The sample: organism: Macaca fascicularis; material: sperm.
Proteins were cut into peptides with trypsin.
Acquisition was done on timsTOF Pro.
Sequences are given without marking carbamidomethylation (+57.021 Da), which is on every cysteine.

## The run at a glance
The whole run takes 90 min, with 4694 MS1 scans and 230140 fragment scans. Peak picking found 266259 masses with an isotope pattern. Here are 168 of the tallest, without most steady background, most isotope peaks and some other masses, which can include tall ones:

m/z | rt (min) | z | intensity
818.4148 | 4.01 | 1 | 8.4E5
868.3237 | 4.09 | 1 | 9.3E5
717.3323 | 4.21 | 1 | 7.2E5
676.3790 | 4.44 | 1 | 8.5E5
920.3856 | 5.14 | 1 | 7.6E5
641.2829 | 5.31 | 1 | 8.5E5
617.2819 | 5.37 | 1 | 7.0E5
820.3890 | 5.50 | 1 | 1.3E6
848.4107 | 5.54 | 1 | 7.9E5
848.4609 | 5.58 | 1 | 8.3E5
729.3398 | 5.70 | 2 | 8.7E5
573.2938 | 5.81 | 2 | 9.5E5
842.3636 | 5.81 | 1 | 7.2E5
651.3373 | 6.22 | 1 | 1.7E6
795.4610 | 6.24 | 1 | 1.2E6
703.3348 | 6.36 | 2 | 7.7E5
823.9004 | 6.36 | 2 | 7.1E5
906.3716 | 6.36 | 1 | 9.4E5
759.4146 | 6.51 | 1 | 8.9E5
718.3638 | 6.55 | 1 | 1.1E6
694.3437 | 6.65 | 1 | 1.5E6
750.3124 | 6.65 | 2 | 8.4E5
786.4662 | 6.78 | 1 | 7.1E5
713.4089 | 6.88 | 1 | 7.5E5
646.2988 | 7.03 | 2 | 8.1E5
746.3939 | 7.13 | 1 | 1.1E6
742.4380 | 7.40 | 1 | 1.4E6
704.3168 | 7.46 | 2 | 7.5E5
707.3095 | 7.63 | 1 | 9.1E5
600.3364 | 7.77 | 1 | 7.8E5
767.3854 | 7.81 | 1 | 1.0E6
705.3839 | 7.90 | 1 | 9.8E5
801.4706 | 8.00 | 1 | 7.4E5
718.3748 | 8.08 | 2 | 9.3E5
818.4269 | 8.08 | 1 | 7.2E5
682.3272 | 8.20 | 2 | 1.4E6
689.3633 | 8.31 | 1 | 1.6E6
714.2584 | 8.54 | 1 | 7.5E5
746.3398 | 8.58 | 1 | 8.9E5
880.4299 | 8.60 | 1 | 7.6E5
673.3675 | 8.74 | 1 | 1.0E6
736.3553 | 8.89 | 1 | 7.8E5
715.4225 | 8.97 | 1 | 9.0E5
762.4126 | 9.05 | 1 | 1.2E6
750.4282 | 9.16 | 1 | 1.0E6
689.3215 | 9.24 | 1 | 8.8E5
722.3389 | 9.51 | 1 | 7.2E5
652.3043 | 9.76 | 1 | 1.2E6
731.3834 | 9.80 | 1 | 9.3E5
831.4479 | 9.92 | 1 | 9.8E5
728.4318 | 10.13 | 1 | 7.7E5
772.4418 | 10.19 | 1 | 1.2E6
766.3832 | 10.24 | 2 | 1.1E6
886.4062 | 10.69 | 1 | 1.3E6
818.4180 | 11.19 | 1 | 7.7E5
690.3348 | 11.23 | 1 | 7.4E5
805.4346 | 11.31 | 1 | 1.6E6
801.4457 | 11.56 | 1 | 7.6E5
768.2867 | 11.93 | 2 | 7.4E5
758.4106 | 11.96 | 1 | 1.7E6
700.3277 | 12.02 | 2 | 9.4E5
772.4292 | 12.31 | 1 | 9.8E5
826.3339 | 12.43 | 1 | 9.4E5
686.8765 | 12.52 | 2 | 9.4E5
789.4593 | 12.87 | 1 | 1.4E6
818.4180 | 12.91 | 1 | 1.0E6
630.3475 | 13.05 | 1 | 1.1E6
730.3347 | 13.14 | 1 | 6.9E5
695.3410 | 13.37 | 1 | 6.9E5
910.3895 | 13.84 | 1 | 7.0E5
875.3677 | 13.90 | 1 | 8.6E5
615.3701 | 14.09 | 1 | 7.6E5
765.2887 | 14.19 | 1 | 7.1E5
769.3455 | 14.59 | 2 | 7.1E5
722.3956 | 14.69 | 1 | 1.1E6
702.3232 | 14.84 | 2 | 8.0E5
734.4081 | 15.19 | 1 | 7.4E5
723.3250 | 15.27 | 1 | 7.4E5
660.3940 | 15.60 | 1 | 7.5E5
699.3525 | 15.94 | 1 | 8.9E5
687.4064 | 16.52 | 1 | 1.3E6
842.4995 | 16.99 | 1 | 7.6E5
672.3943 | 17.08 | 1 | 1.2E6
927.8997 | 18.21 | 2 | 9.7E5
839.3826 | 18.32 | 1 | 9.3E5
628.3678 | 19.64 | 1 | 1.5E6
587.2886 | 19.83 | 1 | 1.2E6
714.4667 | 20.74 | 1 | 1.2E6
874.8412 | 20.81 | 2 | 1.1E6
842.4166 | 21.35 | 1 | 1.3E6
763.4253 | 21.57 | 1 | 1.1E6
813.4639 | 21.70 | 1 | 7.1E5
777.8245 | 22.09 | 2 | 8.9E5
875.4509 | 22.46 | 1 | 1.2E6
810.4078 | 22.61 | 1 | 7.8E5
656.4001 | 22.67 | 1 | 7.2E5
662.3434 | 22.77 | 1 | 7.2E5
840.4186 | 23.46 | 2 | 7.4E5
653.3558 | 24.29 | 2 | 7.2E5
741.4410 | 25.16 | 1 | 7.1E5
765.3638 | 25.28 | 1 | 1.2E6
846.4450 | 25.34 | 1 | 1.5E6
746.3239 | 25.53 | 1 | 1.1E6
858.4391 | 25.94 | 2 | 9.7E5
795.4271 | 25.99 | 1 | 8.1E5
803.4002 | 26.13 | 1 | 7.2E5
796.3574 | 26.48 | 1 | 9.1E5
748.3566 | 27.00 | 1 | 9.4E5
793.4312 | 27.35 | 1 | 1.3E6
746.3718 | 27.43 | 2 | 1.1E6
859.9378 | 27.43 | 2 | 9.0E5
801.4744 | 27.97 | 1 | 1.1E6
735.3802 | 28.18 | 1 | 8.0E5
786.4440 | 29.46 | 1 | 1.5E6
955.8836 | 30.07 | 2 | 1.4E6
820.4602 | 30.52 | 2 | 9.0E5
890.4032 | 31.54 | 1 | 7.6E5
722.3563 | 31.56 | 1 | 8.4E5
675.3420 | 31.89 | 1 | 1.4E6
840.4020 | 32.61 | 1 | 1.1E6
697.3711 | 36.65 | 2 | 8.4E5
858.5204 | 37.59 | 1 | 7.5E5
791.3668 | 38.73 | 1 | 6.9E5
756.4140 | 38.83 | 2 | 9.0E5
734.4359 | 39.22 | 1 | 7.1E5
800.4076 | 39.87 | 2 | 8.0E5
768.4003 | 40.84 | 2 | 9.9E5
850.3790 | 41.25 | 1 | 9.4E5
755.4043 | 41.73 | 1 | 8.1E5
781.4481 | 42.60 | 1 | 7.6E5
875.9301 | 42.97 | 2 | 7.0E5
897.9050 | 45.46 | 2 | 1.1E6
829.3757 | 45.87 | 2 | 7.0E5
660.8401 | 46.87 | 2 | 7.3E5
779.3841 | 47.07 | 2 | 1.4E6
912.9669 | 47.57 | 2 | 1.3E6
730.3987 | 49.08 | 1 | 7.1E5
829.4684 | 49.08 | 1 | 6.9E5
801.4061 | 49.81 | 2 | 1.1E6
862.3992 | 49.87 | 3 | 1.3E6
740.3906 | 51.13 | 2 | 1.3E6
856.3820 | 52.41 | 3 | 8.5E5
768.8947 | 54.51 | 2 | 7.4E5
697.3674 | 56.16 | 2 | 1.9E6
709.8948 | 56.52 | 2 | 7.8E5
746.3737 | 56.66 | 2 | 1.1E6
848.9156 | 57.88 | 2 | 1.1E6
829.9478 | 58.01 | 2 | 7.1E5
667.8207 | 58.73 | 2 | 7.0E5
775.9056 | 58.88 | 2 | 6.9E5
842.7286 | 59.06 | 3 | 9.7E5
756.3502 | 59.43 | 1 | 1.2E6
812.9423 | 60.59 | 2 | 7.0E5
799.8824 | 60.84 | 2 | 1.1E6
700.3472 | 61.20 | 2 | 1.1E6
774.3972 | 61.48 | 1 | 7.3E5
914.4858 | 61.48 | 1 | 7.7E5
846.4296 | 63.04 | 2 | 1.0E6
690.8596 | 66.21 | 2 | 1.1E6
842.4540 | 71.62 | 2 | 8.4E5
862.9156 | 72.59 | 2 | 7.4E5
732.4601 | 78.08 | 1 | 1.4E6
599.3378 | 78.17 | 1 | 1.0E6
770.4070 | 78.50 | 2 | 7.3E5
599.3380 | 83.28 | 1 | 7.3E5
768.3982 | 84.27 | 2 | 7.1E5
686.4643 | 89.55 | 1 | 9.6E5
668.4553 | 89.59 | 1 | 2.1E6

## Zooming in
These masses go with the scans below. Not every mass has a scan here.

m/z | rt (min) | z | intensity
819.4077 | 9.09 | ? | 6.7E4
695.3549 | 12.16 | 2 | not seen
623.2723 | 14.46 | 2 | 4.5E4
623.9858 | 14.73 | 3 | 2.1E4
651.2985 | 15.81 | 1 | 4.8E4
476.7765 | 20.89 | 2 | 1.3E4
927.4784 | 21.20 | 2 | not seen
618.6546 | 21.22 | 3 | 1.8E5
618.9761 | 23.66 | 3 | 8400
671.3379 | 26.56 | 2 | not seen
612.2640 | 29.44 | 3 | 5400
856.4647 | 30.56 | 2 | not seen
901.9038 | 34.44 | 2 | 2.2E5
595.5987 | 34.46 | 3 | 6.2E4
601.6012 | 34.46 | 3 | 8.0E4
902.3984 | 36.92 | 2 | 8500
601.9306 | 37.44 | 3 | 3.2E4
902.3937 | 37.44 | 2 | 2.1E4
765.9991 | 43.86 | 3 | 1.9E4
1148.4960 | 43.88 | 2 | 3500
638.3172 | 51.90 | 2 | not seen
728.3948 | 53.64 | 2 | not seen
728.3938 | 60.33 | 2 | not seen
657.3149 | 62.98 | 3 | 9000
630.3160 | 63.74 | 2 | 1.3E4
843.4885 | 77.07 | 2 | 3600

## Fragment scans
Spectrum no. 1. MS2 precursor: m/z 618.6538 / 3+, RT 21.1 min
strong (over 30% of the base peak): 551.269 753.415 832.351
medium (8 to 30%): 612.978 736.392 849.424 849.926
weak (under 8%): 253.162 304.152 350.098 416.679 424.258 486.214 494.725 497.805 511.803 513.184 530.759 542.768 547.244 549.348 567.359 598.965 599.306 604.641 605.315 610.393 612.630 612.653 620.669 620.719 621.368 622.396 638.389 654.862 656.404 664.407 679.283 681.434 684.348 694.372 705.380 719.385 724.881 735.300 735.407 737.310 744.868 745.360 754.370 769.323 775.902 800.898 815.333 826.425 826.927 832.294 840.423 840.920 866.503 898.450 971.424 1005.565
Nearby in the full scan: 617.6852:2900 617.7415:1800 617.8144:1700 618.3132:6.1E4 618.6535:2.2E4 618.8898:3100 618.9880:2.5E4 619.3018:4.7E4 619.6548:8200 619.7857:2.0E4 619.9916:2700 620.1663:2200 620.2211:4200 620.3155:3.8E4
Labelled peaks:
y7++ 416.679
y8-NH3++ 486.214
y8++ 494.725
b9++ 511.803
y4 547.244
b5-H2O 549.348
y9++ 551.269
b5 567.359
a6 610.393
p-H2O+++ 612.653
p-NH3+++ 612.978
b6-NH3 621.368
b6 638.389
y6 735.300
b7-H2O 735.407
b7-NH3 736.392
b7 753.415
b14++ 775.902
y14++ 800.898
y7-NH3 815.333
y7 832.351
b15++ 840.423
y15-NH3++ 840.920
y15++ 849.424
y15++ M+1 849.926
b8 866.503
y8-NH3 971.424
b9-NH3 1005.565
Top candidate: RPLTVADIRPGMENER
Conf.: high, 99%

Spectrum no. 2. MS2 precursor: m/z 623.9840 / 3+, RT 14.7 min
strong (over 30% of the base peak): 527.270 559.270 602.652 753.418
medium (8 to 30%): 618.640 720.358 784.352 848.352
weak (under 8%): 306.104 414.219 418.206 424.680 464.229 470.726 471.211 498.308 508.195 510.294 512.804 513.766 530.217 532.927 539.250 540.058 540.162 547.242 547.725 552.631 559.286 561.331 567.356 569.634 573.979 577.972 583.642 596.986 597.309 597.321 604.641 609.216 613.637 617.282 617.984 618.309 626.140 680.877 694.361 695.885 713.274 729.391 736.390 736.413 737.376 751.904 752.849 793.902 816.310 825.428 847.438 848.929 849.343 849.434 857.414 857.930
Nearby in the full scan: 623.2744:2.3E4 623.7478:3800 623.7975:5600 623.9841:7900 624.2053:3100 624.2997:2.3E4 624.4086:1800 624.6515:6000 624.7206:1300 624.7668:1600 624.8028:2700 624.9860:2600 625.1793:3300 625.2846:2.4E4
Compared with scan 1, this peptide measures about 15.99 Da heavier. The peaks in common include that scan's b5, b7 and y4. Moved by the same mass, divided by the ion's charge: scan 1's y7 to 848.352, y7++ to 424.680, y9++ to 559.270.
Labelled peaks:
y3 418.206
y7++ 424.680
y9-CH4SO++ 527.270
y4-NH3 530.217
y4 547.242
y9++ 559.270
b5 567.356
int PLTVAD 597.321
p-CH4SO+++ 602.652
p-H2O+++ 617.984
p-NH3+++ 618.309
p-NH3+++ M+1 618.640
b7-NH3 736.390
b7 753.418
y7-CH4SO 784.352
y7 848.352
Top candidate: RPLTVADIRPGM[Oxidation]ENER
Conf.: fairly high, 90%

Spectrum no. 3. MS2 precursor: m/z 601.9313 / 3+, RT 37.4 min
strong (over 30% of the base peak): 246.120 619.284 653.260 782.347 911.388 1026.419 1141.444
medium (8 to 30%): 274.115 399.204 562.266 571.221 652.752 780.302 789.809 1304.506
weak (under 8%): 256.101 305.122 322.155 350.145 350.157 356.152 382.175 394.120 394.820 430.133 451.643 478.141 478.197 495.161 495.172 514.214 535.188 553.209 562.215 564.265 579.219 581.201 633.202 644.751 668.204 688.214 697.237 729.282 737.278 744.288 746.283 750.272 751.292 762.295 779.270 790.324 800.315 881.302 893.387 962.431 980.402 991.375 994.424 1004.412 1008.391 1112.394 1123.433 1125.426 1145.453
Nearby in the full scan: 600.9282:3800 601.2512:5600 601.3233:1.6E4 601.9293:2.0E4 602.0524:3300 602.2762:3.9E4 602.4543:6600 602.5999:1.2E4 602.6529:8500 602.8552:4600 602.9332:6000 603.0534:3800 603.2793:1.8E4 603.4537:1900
Labelled peaks:
int SW-CO 246.120
int SW 274.115
int WY 350.145
y3-NH3 382.175
int YDN[Deamidated] 394.120
y3 399.204
y9-H2O++ 562.215
y4 562.266
y9++ 571.221
y5 619.284
y10++ 652.752
y11-NH3++ 737.278
y12-H2O++ 780.302
y6 782.347
b7 893.387
y7 911.388
b8-H2O 1004.412
y8-H2O 1008.391
y8 1026.419
y9-H2O 1123.433
y9 1141.444
y10 1304.506
Top candidate: LISWYDN[Deamidated]EYGYSHR
Conf.: high, 99%

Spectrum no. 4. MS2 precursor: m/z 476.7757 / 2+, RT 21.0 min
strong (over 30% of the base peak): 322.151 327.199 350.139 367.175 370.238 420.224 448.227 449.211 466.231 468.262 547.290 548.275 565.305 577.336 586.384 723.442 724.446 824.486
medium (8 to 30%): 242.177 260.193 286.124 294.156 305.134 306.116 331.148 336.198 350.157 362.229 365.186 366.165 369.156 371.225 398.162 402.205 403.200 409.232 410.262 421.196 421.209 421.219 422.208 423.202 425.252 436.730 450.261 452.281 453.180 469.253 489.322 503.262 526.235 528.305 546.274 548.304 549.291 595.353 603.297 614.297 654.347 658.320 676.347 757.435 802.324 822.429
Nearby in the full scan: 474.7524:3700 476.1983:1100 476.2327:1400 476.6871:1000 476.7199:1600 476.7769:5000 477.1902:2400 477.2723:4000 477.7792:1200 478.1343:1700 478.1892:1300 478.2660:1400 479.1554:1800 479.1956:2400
Labelled peaks:
y2 260.193
int VVQ 327.199
int HVV 336.198
b3-NH3 350.139
y6++ 362.229
y3-H2O 370.238
y3-NH3 371.225
b4-H2O 448.227
b4-NH3 449.211
b4 466.231
p-NH3++ 468.262
b5-H2O 547.290
b5-NH3 548.275
b5 565.305
y5 586.384
y6 723.442
y7 824.486
Top candidate: QTHVVQLK
Conf.: high, 99%

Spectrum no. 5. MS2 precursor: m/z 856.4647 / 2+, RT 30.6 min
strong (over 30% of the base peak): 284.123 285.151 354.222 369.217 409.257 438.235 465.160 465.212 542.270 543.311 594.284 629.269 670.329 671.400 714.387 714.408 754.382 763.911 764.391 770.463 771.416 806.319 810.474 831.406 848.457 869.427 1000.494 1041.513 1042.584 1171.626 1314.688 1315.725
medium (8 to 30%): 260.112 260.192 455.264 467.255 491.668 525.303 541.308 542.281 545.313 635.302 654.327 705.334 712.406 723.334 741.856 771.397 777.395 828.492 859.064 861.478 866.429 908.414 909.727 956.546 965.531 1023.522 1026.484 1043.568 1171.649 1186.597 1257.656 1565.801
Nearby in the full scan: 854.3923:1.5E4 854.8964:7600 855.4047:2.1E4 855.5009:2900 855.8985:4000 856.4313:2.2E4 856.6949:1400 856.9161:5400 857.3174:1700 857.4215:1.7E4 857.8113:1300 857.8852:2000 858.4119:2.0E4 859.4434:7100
Labelled peaks:
y2 260.192
int PGE 284.123
b3 285.151
b5-NH3 438.235
b5 455.264
y5-H2O 525.303
b6 542.281
y5 543.311
y6 671.400
y14++ 714.387
y7 770.463
y15++ 771.416
y8-NH3 810.474
b11-H2O 1023.522
b11 1041.513
y10 1042.584
y12 1257.656
y13 1314.688
b16 1565.801
Top candidate: GLNLGSQSQGVKPGELK
Conf.: high, 99%

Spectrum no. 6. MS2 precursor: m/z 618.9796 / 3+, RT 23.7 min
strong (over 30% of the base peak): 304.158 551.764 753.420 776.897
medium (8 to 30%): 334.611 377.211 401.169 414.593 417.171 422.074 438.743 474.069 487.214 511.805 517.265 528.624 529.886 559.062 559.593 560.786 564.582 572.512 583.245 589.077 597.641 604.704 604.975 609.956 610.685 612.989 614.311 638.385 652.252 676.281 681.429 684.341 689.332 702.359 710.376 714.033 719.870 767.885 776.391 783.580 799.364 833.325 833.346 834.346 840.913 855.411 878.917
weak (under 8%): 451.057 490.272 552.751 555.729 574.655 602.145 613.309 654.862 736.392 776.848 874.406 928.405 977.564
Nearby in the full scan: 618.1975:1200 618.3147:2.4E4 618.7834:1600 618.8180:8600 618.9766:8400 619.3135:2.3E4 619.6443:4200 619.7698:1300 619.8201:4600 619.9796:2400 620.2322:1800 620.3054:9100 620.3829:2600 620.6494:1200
Relative to scan 1, this peptide measures about 0.98 Da heavier. Recurring here: that scan's b6, b7 and b9++. Shifted by that mass, divided by the ion's charge: scan 1's b14++ to 776.391, b15++ to 840.913, y7 to 833.346, y7++ to 417.171, y9++ to 551.764.
Labelled peaks:
y2 304.158
b7++ 377.211
y3-H2O 401.169
y7++ 417.171
b9++ 511.805
y9++ 551.764
p-NH3+++ 613.309
b6 638.385
b13-NH3++ 710.376
b7-NH3 736.392
b7 753.420
b14-NH3++ 767.885
b14++ 776.391
y7 833.346
b15++ 840.913
Top candidate: RPLTVADIRPGMEN[Deamidated]ER
Conf.: low, 60%

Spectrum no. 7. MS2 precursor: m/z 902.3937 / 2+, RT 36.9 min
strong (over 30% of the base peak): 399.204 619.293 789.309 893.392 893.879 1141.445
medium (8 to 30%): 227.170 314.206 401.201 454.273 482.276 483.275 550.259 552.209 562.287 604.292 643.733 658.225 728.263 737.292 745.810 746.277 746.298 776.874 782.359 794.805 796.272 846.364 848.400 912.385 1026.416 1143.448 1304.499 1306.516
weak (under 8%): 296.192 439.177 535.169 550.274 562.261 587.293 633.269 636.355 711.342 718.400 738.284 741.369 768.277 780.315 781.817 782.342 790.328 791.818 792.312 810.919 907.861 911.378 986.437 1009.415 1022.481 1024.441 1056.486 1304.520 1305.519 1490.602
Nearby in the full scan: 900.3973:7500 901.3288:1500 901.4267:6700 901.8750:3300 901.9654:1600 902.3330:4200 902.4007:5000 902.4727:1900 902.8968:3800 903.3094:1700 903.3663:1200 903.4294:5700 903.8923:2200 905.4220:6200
Labelled peaks:
b3-H2O 296.192
b3 314.206
y3 399.204
b4-H2O 482.276
int SWYD 552.209
y5 619.293
y11-NH3++ 737.292
y11++ 745.810
y12-H2O++ 780.315
y6 782.359
y12++ 789.309
b7 893.392
p-NH3++ 893.879
y8-NH3 1009.415
y8 1026.416
y9 1141.445
y10 1304.520
y10 M+1 1305.519
y11 1490.602
Top candidate: LISWYDN[Deamidated]EYGYSHR
Conf.: low, 50%

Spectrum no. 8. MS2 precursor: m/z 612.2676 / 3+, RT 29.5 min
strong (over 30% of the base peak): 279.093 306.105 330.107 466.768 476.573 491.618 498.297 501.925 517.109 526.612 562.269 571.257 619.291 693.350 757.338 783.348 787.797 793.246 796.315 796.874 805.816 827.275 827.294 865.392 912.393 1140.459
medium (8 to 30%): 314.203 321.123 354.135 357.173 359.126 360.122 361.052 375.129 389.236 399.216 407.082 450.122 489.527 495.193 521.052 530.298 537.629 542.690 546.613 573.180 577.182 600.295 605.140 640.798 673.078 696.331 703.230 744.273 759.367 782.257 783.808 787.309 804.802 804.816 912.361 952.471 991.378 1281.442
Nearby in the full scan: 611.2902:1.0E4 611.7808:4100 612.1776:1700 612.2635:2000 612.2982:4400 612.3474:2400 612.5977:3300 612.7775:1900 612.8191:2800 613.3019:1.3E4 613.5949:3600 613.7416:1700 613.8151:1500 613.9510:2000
Labelled peaks:
b3 314.203
y4 562.269
y5 619.291
y12++ 804.816
y9 1140.459
Top candidate: LISW[Dioxidation]YDNEYGYSHR
Conf.: low, 40%

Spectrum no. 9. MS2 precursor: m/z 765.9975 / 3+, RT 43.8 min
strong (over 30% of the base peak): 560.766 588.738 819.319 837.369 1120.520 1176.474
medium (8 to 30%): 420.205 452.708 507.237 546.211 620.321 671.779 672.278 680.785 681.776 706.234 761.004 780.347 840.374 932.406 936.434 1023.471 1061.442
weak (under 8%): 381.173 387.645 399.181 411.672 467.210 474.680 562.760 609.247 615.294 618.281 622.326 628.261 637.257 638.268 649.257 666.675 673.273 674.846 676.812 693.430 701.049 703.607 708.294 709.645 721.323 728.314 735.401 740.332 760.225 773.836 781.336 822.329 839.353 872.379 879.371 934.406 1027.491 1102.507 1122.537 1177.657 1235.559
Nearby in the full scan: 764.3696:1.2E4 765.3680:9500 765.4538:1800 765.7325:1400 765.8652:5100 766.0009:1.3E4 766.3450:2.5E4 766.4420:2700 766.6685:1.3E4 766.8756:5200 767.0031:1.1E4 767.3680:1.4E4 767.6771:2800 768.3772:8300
Labelled peaks:
y4 420.205
y5 507.237
b4 546.211
y11++ 560.766
b9++ 588.738
y12++ 618.281
y6 620.321
b10-H2O++ 628.261
b10++ 637.257
b11-H2O++ 671.779
b11++ 680.785
b5 706.234
b12-H2O++ 721.323
y7 780.347
b6 819.319
y8 837.369
b7 932.406
y9 936.434
y10 1023.471
b8 1061.442
y11-H2O 1102.507
y11 1120.520
b9 1176.474
y12 1235.559
Top candidate: TCHFCLLEDPSVGCISGSEK
Conf.: high, 99%

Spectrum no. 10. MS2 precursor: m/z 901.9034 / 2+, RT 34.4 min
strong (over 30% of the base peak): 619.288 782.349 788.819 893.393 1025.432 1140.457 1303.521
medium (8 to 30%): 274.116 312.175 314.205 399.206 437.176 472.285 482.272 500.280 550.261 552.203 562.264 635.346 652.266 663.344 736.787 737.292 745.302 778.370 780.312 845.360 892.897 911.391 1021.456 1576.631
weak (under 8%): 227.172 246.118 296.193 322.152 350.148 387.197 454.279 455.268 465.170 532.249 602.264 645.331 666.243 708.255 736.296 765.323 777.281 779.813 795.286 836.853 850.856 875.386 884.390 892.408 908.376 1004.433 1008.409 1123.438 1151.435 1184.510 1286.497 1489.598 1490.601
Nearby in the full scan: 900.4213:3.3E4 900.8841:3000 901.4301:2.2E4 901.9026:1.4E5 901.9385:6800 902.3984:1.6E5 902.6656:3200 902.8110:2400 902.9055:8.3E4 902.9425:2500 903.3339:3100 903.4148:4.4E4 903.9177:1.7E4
Compared with scan 3, this peptide measures about 0.98 Da lighter. Recurring here: scan 3's y3, y4, y5, y6 and y7. Shifted by that mass, divided by the ion's charge: scan 3's b7 to 892.408, y8 to 1025.432, y9 to 1140.457, y10 to 1303.521, y10++ to 652.266.
Labelled peaks:
b2 227.172
int SW 274.116
b3-H2O 296.193
y2 312.175
b3 314.205
int WY-CO 322.152
int WY 350.148
int ISW 387.197
y3 399.206
int SWY 437.176
int WYD 465.170
a4 472.285
b4-H2O 482.272
b4 500.280
int ISWY 550.261
int SWYD 552.203
y4 562.264
y5-NH3 602.264
y5 619.288
a5 635.346
b5-H2O 645.331
y10++ 652.266
b5 663.344
y11-H2O++ 736.296
y11-NH3++ 736.787
y11-NH3++ M+1 737.292
y11++ 745.302
y6-NH3 765.323
b6 778.370
y12-H2O++ 779.813
y12-NH3++ 780.312
y6 782.349
y12++ 788.819
y13-NH3++ 836.853
y13++ 845.360
b7-NH3 875.386
b7 892.408
p-H2O++ 892.897
p-NH3++ 893.393
y7 911.391
b8-NH3 1004.433
y8-NH3 1008.409
b8 1021.456
y8 1025.432
y9-NH3 1123.438
y9 1140.457
b9 1184.510
y10-NH3 1286.497
y10 1303.521
y11 1489.598
y11 M+1 1490.601
y12 1576.631
Top candidate: LISWYDNEYGYSHR
Conf.: high, 99%

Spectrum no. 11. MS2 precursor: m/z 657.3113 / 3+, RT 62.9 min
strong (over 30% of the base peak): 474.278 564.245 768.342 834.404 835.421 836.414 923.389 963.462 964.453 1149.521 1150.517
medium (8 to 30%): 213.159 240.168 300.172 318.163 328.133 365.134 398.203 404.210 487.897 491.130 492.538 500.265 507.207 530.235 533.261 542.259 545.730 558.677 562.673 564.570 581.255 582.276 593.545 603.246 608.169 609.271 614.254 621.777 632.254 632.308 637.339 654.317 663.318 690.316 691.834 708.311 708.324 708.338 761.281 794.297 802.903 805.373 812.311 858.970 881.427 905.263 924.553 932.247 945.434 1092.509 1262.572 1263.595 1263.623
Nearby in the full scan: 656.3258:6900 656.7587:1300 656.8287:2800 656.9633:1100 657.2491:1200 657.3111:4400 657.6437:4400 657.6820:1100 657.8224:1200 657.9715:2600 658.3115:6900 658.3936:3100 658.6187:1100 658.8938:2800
Labelled peaks:
b2 213.159
y3 474.278
y4 637.339
b6-H2O 690.316
b6 708.338
y6 834.404
y7-H2O 945.434
y7 963.462
y8 1092.509
y9 1149.521
y9 M+1 1150.517
Top candidate: VLYSNMLGEENT[Dehydrated]YLWR
Conf.: very low, 25%
Lower-ranked matches: VLYSNMLGEE[Dehydrated]NTYLWR [very low, 15%]

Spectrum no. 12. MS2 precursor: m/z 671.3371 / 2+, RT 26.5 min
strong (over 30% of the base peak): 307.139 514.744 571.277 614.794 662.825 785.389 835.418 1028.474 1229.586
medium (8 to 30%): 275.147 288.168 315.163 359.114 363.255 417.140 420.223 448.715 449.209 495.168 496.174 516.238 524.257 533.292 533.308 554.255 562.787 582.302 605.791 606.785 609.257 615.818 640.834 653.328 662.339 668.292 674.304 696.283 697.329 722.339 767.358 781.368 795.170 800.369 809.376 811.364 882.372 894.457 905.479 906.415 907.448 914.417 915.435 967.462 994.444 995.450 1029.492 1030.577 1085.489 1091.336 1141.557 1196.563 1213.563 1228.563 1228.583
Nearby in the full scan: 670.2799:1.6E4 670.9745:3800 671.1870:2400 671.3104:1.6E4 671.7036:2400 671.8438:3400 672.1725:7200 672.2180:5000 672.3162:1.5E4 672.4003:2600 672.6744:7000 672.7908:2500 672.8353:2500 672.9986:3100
Labelled peaks:
y2 307.139
int SLN 315.163
int NED 359.114
y3 420.223
y7-H2O++ 448.715
y7-NH3++ 449.209
int NEDH 496.174
y8++ 514.744
int HLLC 524.257
y4 533.308
y9++ 571.277
y10-H2O++ 605.791
y10++ 614.794
y5-NH3 653.328
p-H2O++ 662.339
p-NH3++ 662.825
y6 785.389
b7 809.376
y7 914.417
y8 1028.474
y9 1141.557
y10 1228.583
Top candidate: ISLNEDHLLCK
Conf.: high, 99%

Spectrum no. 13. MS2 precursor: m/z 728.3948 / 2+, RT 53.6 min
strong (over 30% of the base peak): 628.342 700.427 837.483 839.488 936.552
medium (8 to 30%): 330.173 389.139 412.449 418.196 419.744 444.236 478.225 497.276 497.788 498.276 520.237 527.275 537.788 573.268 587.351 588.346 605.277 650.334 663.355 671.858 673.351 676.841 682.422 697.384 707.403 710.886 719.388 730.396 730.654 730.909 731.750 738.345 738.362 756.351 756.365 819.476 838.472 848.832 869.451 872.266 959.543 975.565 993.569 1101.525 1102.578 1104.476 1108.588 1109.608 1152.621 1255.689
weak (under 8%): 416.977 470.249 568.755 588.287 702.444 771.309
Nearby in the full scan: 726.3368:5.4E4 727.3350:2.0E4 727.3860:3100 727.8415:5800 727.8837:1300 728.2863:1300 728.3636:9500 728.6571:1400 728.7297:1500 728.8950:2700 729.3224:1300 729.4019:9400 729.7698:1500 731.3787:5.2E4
Labelled peaks:
b5 520.237
y5 587.351
y11++ 628.342
y12-NH3++ 663.355
y12++ 671.858
y6-H2O 682.422
y6 700.427
p-H2O++ 719.388
b7-H2O 738.362
b7 756.365
y7-H2O 819.476
y7 837.483
b8 869.451
y8 936.552
y9-H2O 975.565
y9 993.569
b11 1152.621
y11 1255.689
Top candidate: LSFDGVHLGIIER
Conf.: high, 99%

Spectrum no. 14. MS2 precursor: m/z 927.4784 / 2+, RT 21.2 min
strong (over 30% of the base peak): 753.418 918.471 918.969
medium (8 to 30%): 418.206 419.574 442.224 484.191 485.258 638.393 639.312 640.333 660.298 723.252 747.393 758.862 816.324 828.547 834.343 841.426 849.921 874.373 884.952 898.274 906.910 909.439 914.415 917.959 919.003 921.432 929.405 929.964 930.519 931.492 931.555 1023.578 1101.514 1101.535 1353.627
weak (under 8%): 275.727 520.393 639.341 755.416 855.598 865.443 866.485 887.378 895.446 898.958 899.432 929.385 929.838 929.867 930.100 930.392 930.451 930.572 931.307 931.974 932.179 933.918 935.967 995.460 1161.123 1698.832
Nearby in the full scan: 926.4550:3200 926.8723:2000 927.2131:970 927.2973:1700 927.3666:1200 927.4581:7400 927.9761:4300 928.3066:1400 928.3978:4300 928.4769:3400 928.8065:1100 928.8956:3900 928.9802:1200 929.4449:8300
Labelled peaks:
y3 418.206
int RPGM 442.224
b6 638.393
b7 753.418
p-H2O++ 918.471
p-NH3++ 918.969
y9 1101.535
Top candidate: RPLTVADIRPGMENER
Conf.: very low, 25%

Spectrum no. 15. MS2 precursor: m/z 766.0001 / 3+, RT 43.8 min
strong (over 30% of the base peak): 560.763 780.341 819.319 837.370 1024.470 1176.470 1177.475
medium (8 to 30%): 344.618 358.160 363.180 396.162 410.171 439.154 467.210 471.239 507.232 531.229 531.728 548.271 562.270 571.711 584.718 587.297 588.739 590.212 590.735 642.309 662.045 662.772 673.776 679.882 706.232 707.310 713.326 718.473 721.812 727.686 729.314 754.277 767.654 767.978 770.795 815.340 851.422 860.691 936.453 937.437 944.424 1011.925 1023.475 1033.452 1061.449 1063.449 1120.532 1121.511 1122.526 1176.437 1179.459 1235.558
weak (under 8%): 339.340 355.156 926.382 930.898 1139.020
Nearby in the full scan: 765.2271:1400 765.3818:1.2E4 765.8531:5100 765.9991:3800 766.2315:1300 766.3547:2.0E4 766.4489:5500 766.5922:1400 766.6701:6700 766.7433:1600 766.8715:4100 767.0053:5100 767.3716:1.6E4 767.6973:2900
The same precursor as scan 9 and at about the same time. The peaks in common include scan 9's y5, y7, y8, y9, y10, y11, y11++ and y12.
Labelled peaks:
b5-H2O++ 344.618
int LED 358.160
y3 363.180
b6++ 410.171
int LLED 471.239
y5 507.232
b8++ 531.229
b8++ M+1 531.728
y11++ 560.763
b9++ 588.739
b5 706.232
y7 780.341
b6 819.319
y8 837.370
y9 936.453
y10 1023.475
a8 1033.452
b8 1061.449
y11 1120.532
b9 1176.470
b9 M+1 1177.475
y12 1235.558
Top candidate: TCHFCLLEDPSVGCISGSEK
Conf.: high, 99%

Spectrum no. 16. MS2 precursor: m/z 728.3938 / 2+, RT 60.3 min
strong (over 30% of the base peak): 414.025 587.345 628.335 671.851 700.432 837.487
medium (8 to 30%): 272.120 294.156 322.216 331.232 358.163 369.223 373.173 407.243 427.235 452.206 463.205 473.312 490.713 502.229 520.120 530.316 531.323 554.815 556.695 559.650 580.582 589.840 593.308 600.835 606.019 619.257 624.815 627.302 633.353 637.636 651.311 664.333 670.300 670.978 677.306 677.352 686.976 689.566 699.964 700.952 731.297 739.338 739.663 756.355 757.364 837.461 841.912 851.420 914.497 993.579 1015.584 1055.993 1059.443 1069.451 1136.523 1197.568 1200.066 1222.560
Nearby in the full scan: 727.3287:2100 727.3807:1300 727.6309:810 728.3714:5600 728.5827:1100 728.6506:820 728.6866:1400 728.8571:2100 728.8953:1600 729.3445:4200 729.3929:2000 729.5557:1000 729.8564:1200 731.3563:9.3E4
The same precursor as scan 13, but 7 min later. Shared peaks include that scan's b7, y5, y6, y7, y9, y11++ and y12++.
Labelled peaks:
int DGV 272.120
int GVH 294.156
b4 463.205
b5-H2O 502.229
y4 530.316
y10++ 554.815
y5 587.345
y11++ 628.335
y12++ 671.851
y6 700.432
b7 756.355
y7 837.487
b8-H2O 851.420
y9 993.579
Top candidate: LSFDGVHLGIIER
Conf.: high, 99%

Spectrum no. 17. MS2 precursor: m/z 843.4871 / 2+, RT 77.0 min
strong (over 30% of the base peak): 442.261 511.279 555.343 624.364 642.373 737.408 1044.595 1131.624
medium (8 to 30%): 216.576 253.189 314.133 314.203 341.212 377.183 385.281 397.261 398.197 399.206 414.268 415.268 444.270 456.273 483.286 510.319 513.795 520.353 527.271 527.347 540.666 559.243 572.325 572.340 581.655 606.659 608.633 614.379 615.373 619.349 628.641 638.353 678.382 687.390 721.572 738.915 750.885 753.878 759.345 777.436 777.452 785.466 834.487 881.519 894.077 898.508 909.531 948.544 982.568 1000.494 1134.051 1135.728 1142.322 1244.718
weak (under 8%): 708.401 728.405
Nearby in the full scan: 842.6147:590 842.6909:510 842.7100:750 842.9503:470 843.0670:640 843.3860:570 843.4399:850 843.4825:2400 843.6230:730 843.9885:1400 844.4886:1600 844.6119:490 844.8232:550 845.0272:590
Labelled peaks:
b3 314.203
a5 414.268
b5 442.261
y10-H2O++ 513.795
a6 527.347
b6 555.343
a7 614.379
b7-H2O 624.364
b7 642.373
y15-H2O++ 728.405
y15++ 737.408
y7 777.436
p-H2O++ 834.487
b10 909.531
y10 1044.595
y11 1131.624
y12 1244.718
Top candidate: VLTGALSPGLAADFLLK
Conf.: fairly high, 90%

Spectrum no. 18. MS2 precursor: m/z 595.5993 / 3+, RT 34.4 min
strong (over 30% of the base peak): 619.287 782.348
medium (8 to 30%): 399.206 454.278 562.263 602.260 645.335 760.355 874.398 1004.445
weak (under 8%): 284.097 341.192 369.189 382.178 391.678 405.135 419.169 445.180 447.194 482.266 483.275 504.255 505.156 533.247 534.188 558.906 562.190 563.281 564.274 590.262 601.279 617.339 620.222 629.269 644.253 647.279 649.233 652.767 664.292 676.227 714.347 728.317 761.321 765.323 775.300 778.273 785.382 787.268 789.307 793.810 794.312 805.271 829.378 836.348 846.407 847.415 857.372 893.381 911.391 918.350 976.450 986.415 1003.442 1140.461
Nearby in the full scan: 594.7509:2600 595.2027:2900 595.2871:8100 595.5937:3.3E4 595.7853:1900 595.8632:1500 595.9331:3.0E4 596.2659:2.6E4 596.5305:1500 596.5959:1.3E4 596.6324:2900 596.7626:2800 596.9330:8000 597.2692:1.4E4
Compared with scan 10, this peptide measures about 18.02 Da lighter. Shared peaks include that scan's y3, y4, y5, y6, y7 and y9. Shifted by that mass: scan 10's b4 to 482.266, b5 to 645.335, b6 to 760.355, b7 to 874.398, b8 to 1003.442.
Labelled peaks:
int IS[Dehydrated]W 369.189
y3-NH3 382.178
y6++ 391.678
y3 399.206
int S[Dehydrated]WY 419.169
int GYSH 445.180
y7-H2O++ 447.194
a4 454.278
b4 482.266
int S[Dehydrated]WYD 534.188
y4 562.263
y5-H2O 601.279
y5-NH3 602.260
a5 617.339
y5 619.287
b5 645.335
b6 760.355
y6-NH3 765.323
y6 782.348
y13++ 836.348
a7 846.407
a7 M+1 847.415
b7-NH3 857.372
b7 874.398
y7-H2O 893.381
y7 911.391
b8-NH3 986.415
b8 1003.442
y9 1140.461
Top candidate: LIS[Dehydrated]WYDNEYGYSHR
Conf.: medium, 80%

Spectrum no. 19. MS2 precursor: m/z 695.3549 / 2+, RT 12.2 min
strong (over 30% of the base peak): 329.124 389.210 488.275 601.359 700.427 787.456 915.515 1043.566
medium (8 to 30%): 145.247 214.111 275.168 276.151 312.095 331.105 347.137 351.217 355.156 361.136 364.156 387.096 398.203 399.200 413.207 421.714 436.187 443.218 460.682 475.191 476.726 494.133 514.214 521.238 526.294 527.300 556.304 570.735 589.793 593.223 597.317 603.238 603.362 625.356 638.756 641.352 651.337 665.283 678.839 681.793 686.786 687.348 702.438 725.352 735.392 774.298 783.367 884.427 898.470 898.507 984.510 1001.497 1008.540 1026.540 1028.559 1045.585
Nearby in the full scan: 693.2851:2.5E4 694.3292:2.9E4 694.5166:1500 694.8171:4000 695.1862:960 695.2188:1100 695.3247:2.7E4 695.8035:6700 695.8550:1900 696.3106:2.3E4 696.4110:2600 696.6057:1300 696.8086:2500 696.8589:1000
Labelled peaks:
y2 275.168
b3-H2O 329.124
b3 347.137
y3 389.210
int SVQQ 443.218
b4 475.191
y4 488.275
y5 601.359
y6 700.427
y7 787.456
b8-H2O 884.427
y8 915.515
b9 1001.497
y9-NH3 1026.540
y9 1043.566
Top candidate: CSVQQSVIVNQK
Conf.: high, 99%

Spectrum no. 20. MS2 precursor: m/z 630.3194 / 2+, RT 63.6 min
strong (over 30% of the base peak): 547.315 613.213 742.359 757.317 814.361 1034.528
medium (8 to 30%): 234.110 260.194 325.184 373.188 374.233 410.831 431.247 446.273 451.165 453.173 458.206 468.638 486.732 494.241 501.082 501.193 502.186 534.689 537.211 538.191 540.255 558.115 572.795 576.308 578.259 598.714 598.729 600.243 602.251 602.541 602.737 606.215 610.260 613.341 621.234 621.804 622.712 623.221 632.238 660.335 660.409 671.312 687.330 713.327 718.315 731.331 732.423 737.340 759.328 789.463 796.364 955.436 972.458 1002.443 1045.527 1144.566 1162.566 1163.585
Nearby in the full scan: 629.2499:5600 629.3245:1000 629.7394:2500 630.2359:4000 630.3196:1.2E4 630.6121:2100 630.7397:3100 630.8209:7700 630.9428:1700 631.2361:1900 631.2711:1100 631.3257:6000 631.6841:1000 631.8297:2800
Labelled peaks:
y2 260.194
int MQL 373.188
y3 446.273
y4 547.315
y9-H2O++ 572.795
b5 600.243
p-NH3++ 621.804
y5 660.409
b6 713.327
b7-H2O 796.364
b7 814.361
y8 1034.528
y9-H2O 1144.566
y9 1162.566
Top candidate: PQDMQLTWLK
Conf.: high, 98%

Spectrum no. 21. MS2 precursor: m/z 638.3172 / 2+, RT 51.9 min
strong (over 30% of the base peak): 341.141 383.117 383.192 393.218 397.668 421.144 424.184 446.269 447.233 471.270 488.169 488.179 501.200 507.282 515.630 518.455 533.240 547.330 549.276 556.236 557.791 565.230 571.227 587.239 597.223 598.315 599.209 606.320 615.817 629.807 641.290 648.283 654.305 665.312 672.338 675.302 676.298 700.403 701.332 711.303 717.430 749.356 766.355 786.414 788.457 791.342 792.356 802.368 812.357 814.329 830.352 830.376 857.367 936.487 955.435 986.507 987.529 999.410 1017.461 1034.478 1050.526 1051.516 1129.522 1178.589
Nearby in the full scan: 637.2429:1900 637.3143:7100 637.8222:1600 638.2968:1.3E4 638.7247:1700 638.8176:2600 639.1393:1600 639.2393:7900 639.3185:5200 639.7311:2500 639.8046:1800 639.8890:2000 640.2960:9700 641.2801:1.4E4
Compared with scan 20, the neutral mass is about 16.00 Da heavier. Recurring here: that scan's y3. Moved by the same mass: that scan's b7 to 830.376, y8 to 1050.526.
Labelled peaks:
b3 341.141
b4-CH4SO 424.184
y3 446.269
b4 488.179
y4 547.330
b5-NH3 599.209
p-CH4SO++ 606.320
p-NH3++ 629.807
b6-H2O 711.303
y6 788.457
a7 802.368
b7-H2O 812.357
b7 830.376
b8-NH3 999.410
y8 1050.526
b9 1129.522
y9 1178.589
Top candidate: PQDM[Oxidation]QLTWLK
Conf.: high, 99%

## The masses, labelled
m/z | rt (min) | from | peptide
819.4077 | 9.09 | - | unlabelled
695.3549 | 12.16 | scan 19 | CSVQQSVIVNQK
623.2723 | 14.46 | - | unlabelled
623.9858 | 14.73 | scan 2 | RPLTVADIRPGM[Oxidation]ENER
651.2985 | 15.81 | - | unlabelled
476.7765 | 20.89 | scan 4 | QTHVVQLK
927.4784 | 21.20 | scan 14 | RPLTVADIRPGMENER (only a guess)
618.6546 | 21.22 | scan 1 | RPLTVADIRPGMENER
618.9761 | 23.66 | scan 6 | RPLTVADIRPGMEN[Deamidated]ER (uncertain)
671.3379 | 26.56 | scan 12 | ISLNEDHLLCK
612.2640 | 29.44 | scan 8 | LISW[Dioxidation]YDNEYGYSHR (only a guess)
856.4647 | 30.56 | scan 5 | GLNLGSQSQGVKPGELK
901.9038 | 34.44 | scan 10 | LISWYDNEYGYSHR
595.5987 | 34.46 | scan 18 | LIS[Dehydrated]WYDNEYGYSHR (uncertain)
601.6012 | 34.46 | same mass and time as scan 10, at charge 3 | LISWYDNEYGYSHR
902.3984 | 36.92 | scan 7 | LISWYDN[Deamidated]EYGYSHR (only a guess)
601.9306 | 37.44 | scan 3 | LISWYDN[Deamidated]EYGYSHR
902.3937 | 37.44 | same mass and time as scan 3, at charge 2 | LISWYDN[Deamidated]EYGYSHR
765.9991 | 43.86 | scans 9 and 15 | TCHFCLLEDPSVGCISGSEK
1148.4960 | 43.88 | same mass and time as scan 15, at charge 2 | TCHFCLLEDPSVGCISGSEK
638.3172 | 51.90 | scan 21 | PQDM[Oxidation]QLTWLK
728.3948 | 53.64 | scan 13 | LSFDGVHLGIIER
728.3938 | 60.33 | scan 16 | LSFDGVHLGIIER
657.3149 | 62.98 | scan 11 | VLYSNMLGEENT[Dehydrated]YLWR (only a guess)
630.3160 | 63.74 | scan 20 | PQDMQLTWLK
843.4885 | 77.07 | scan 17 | VLTGALSPGLAADFLLK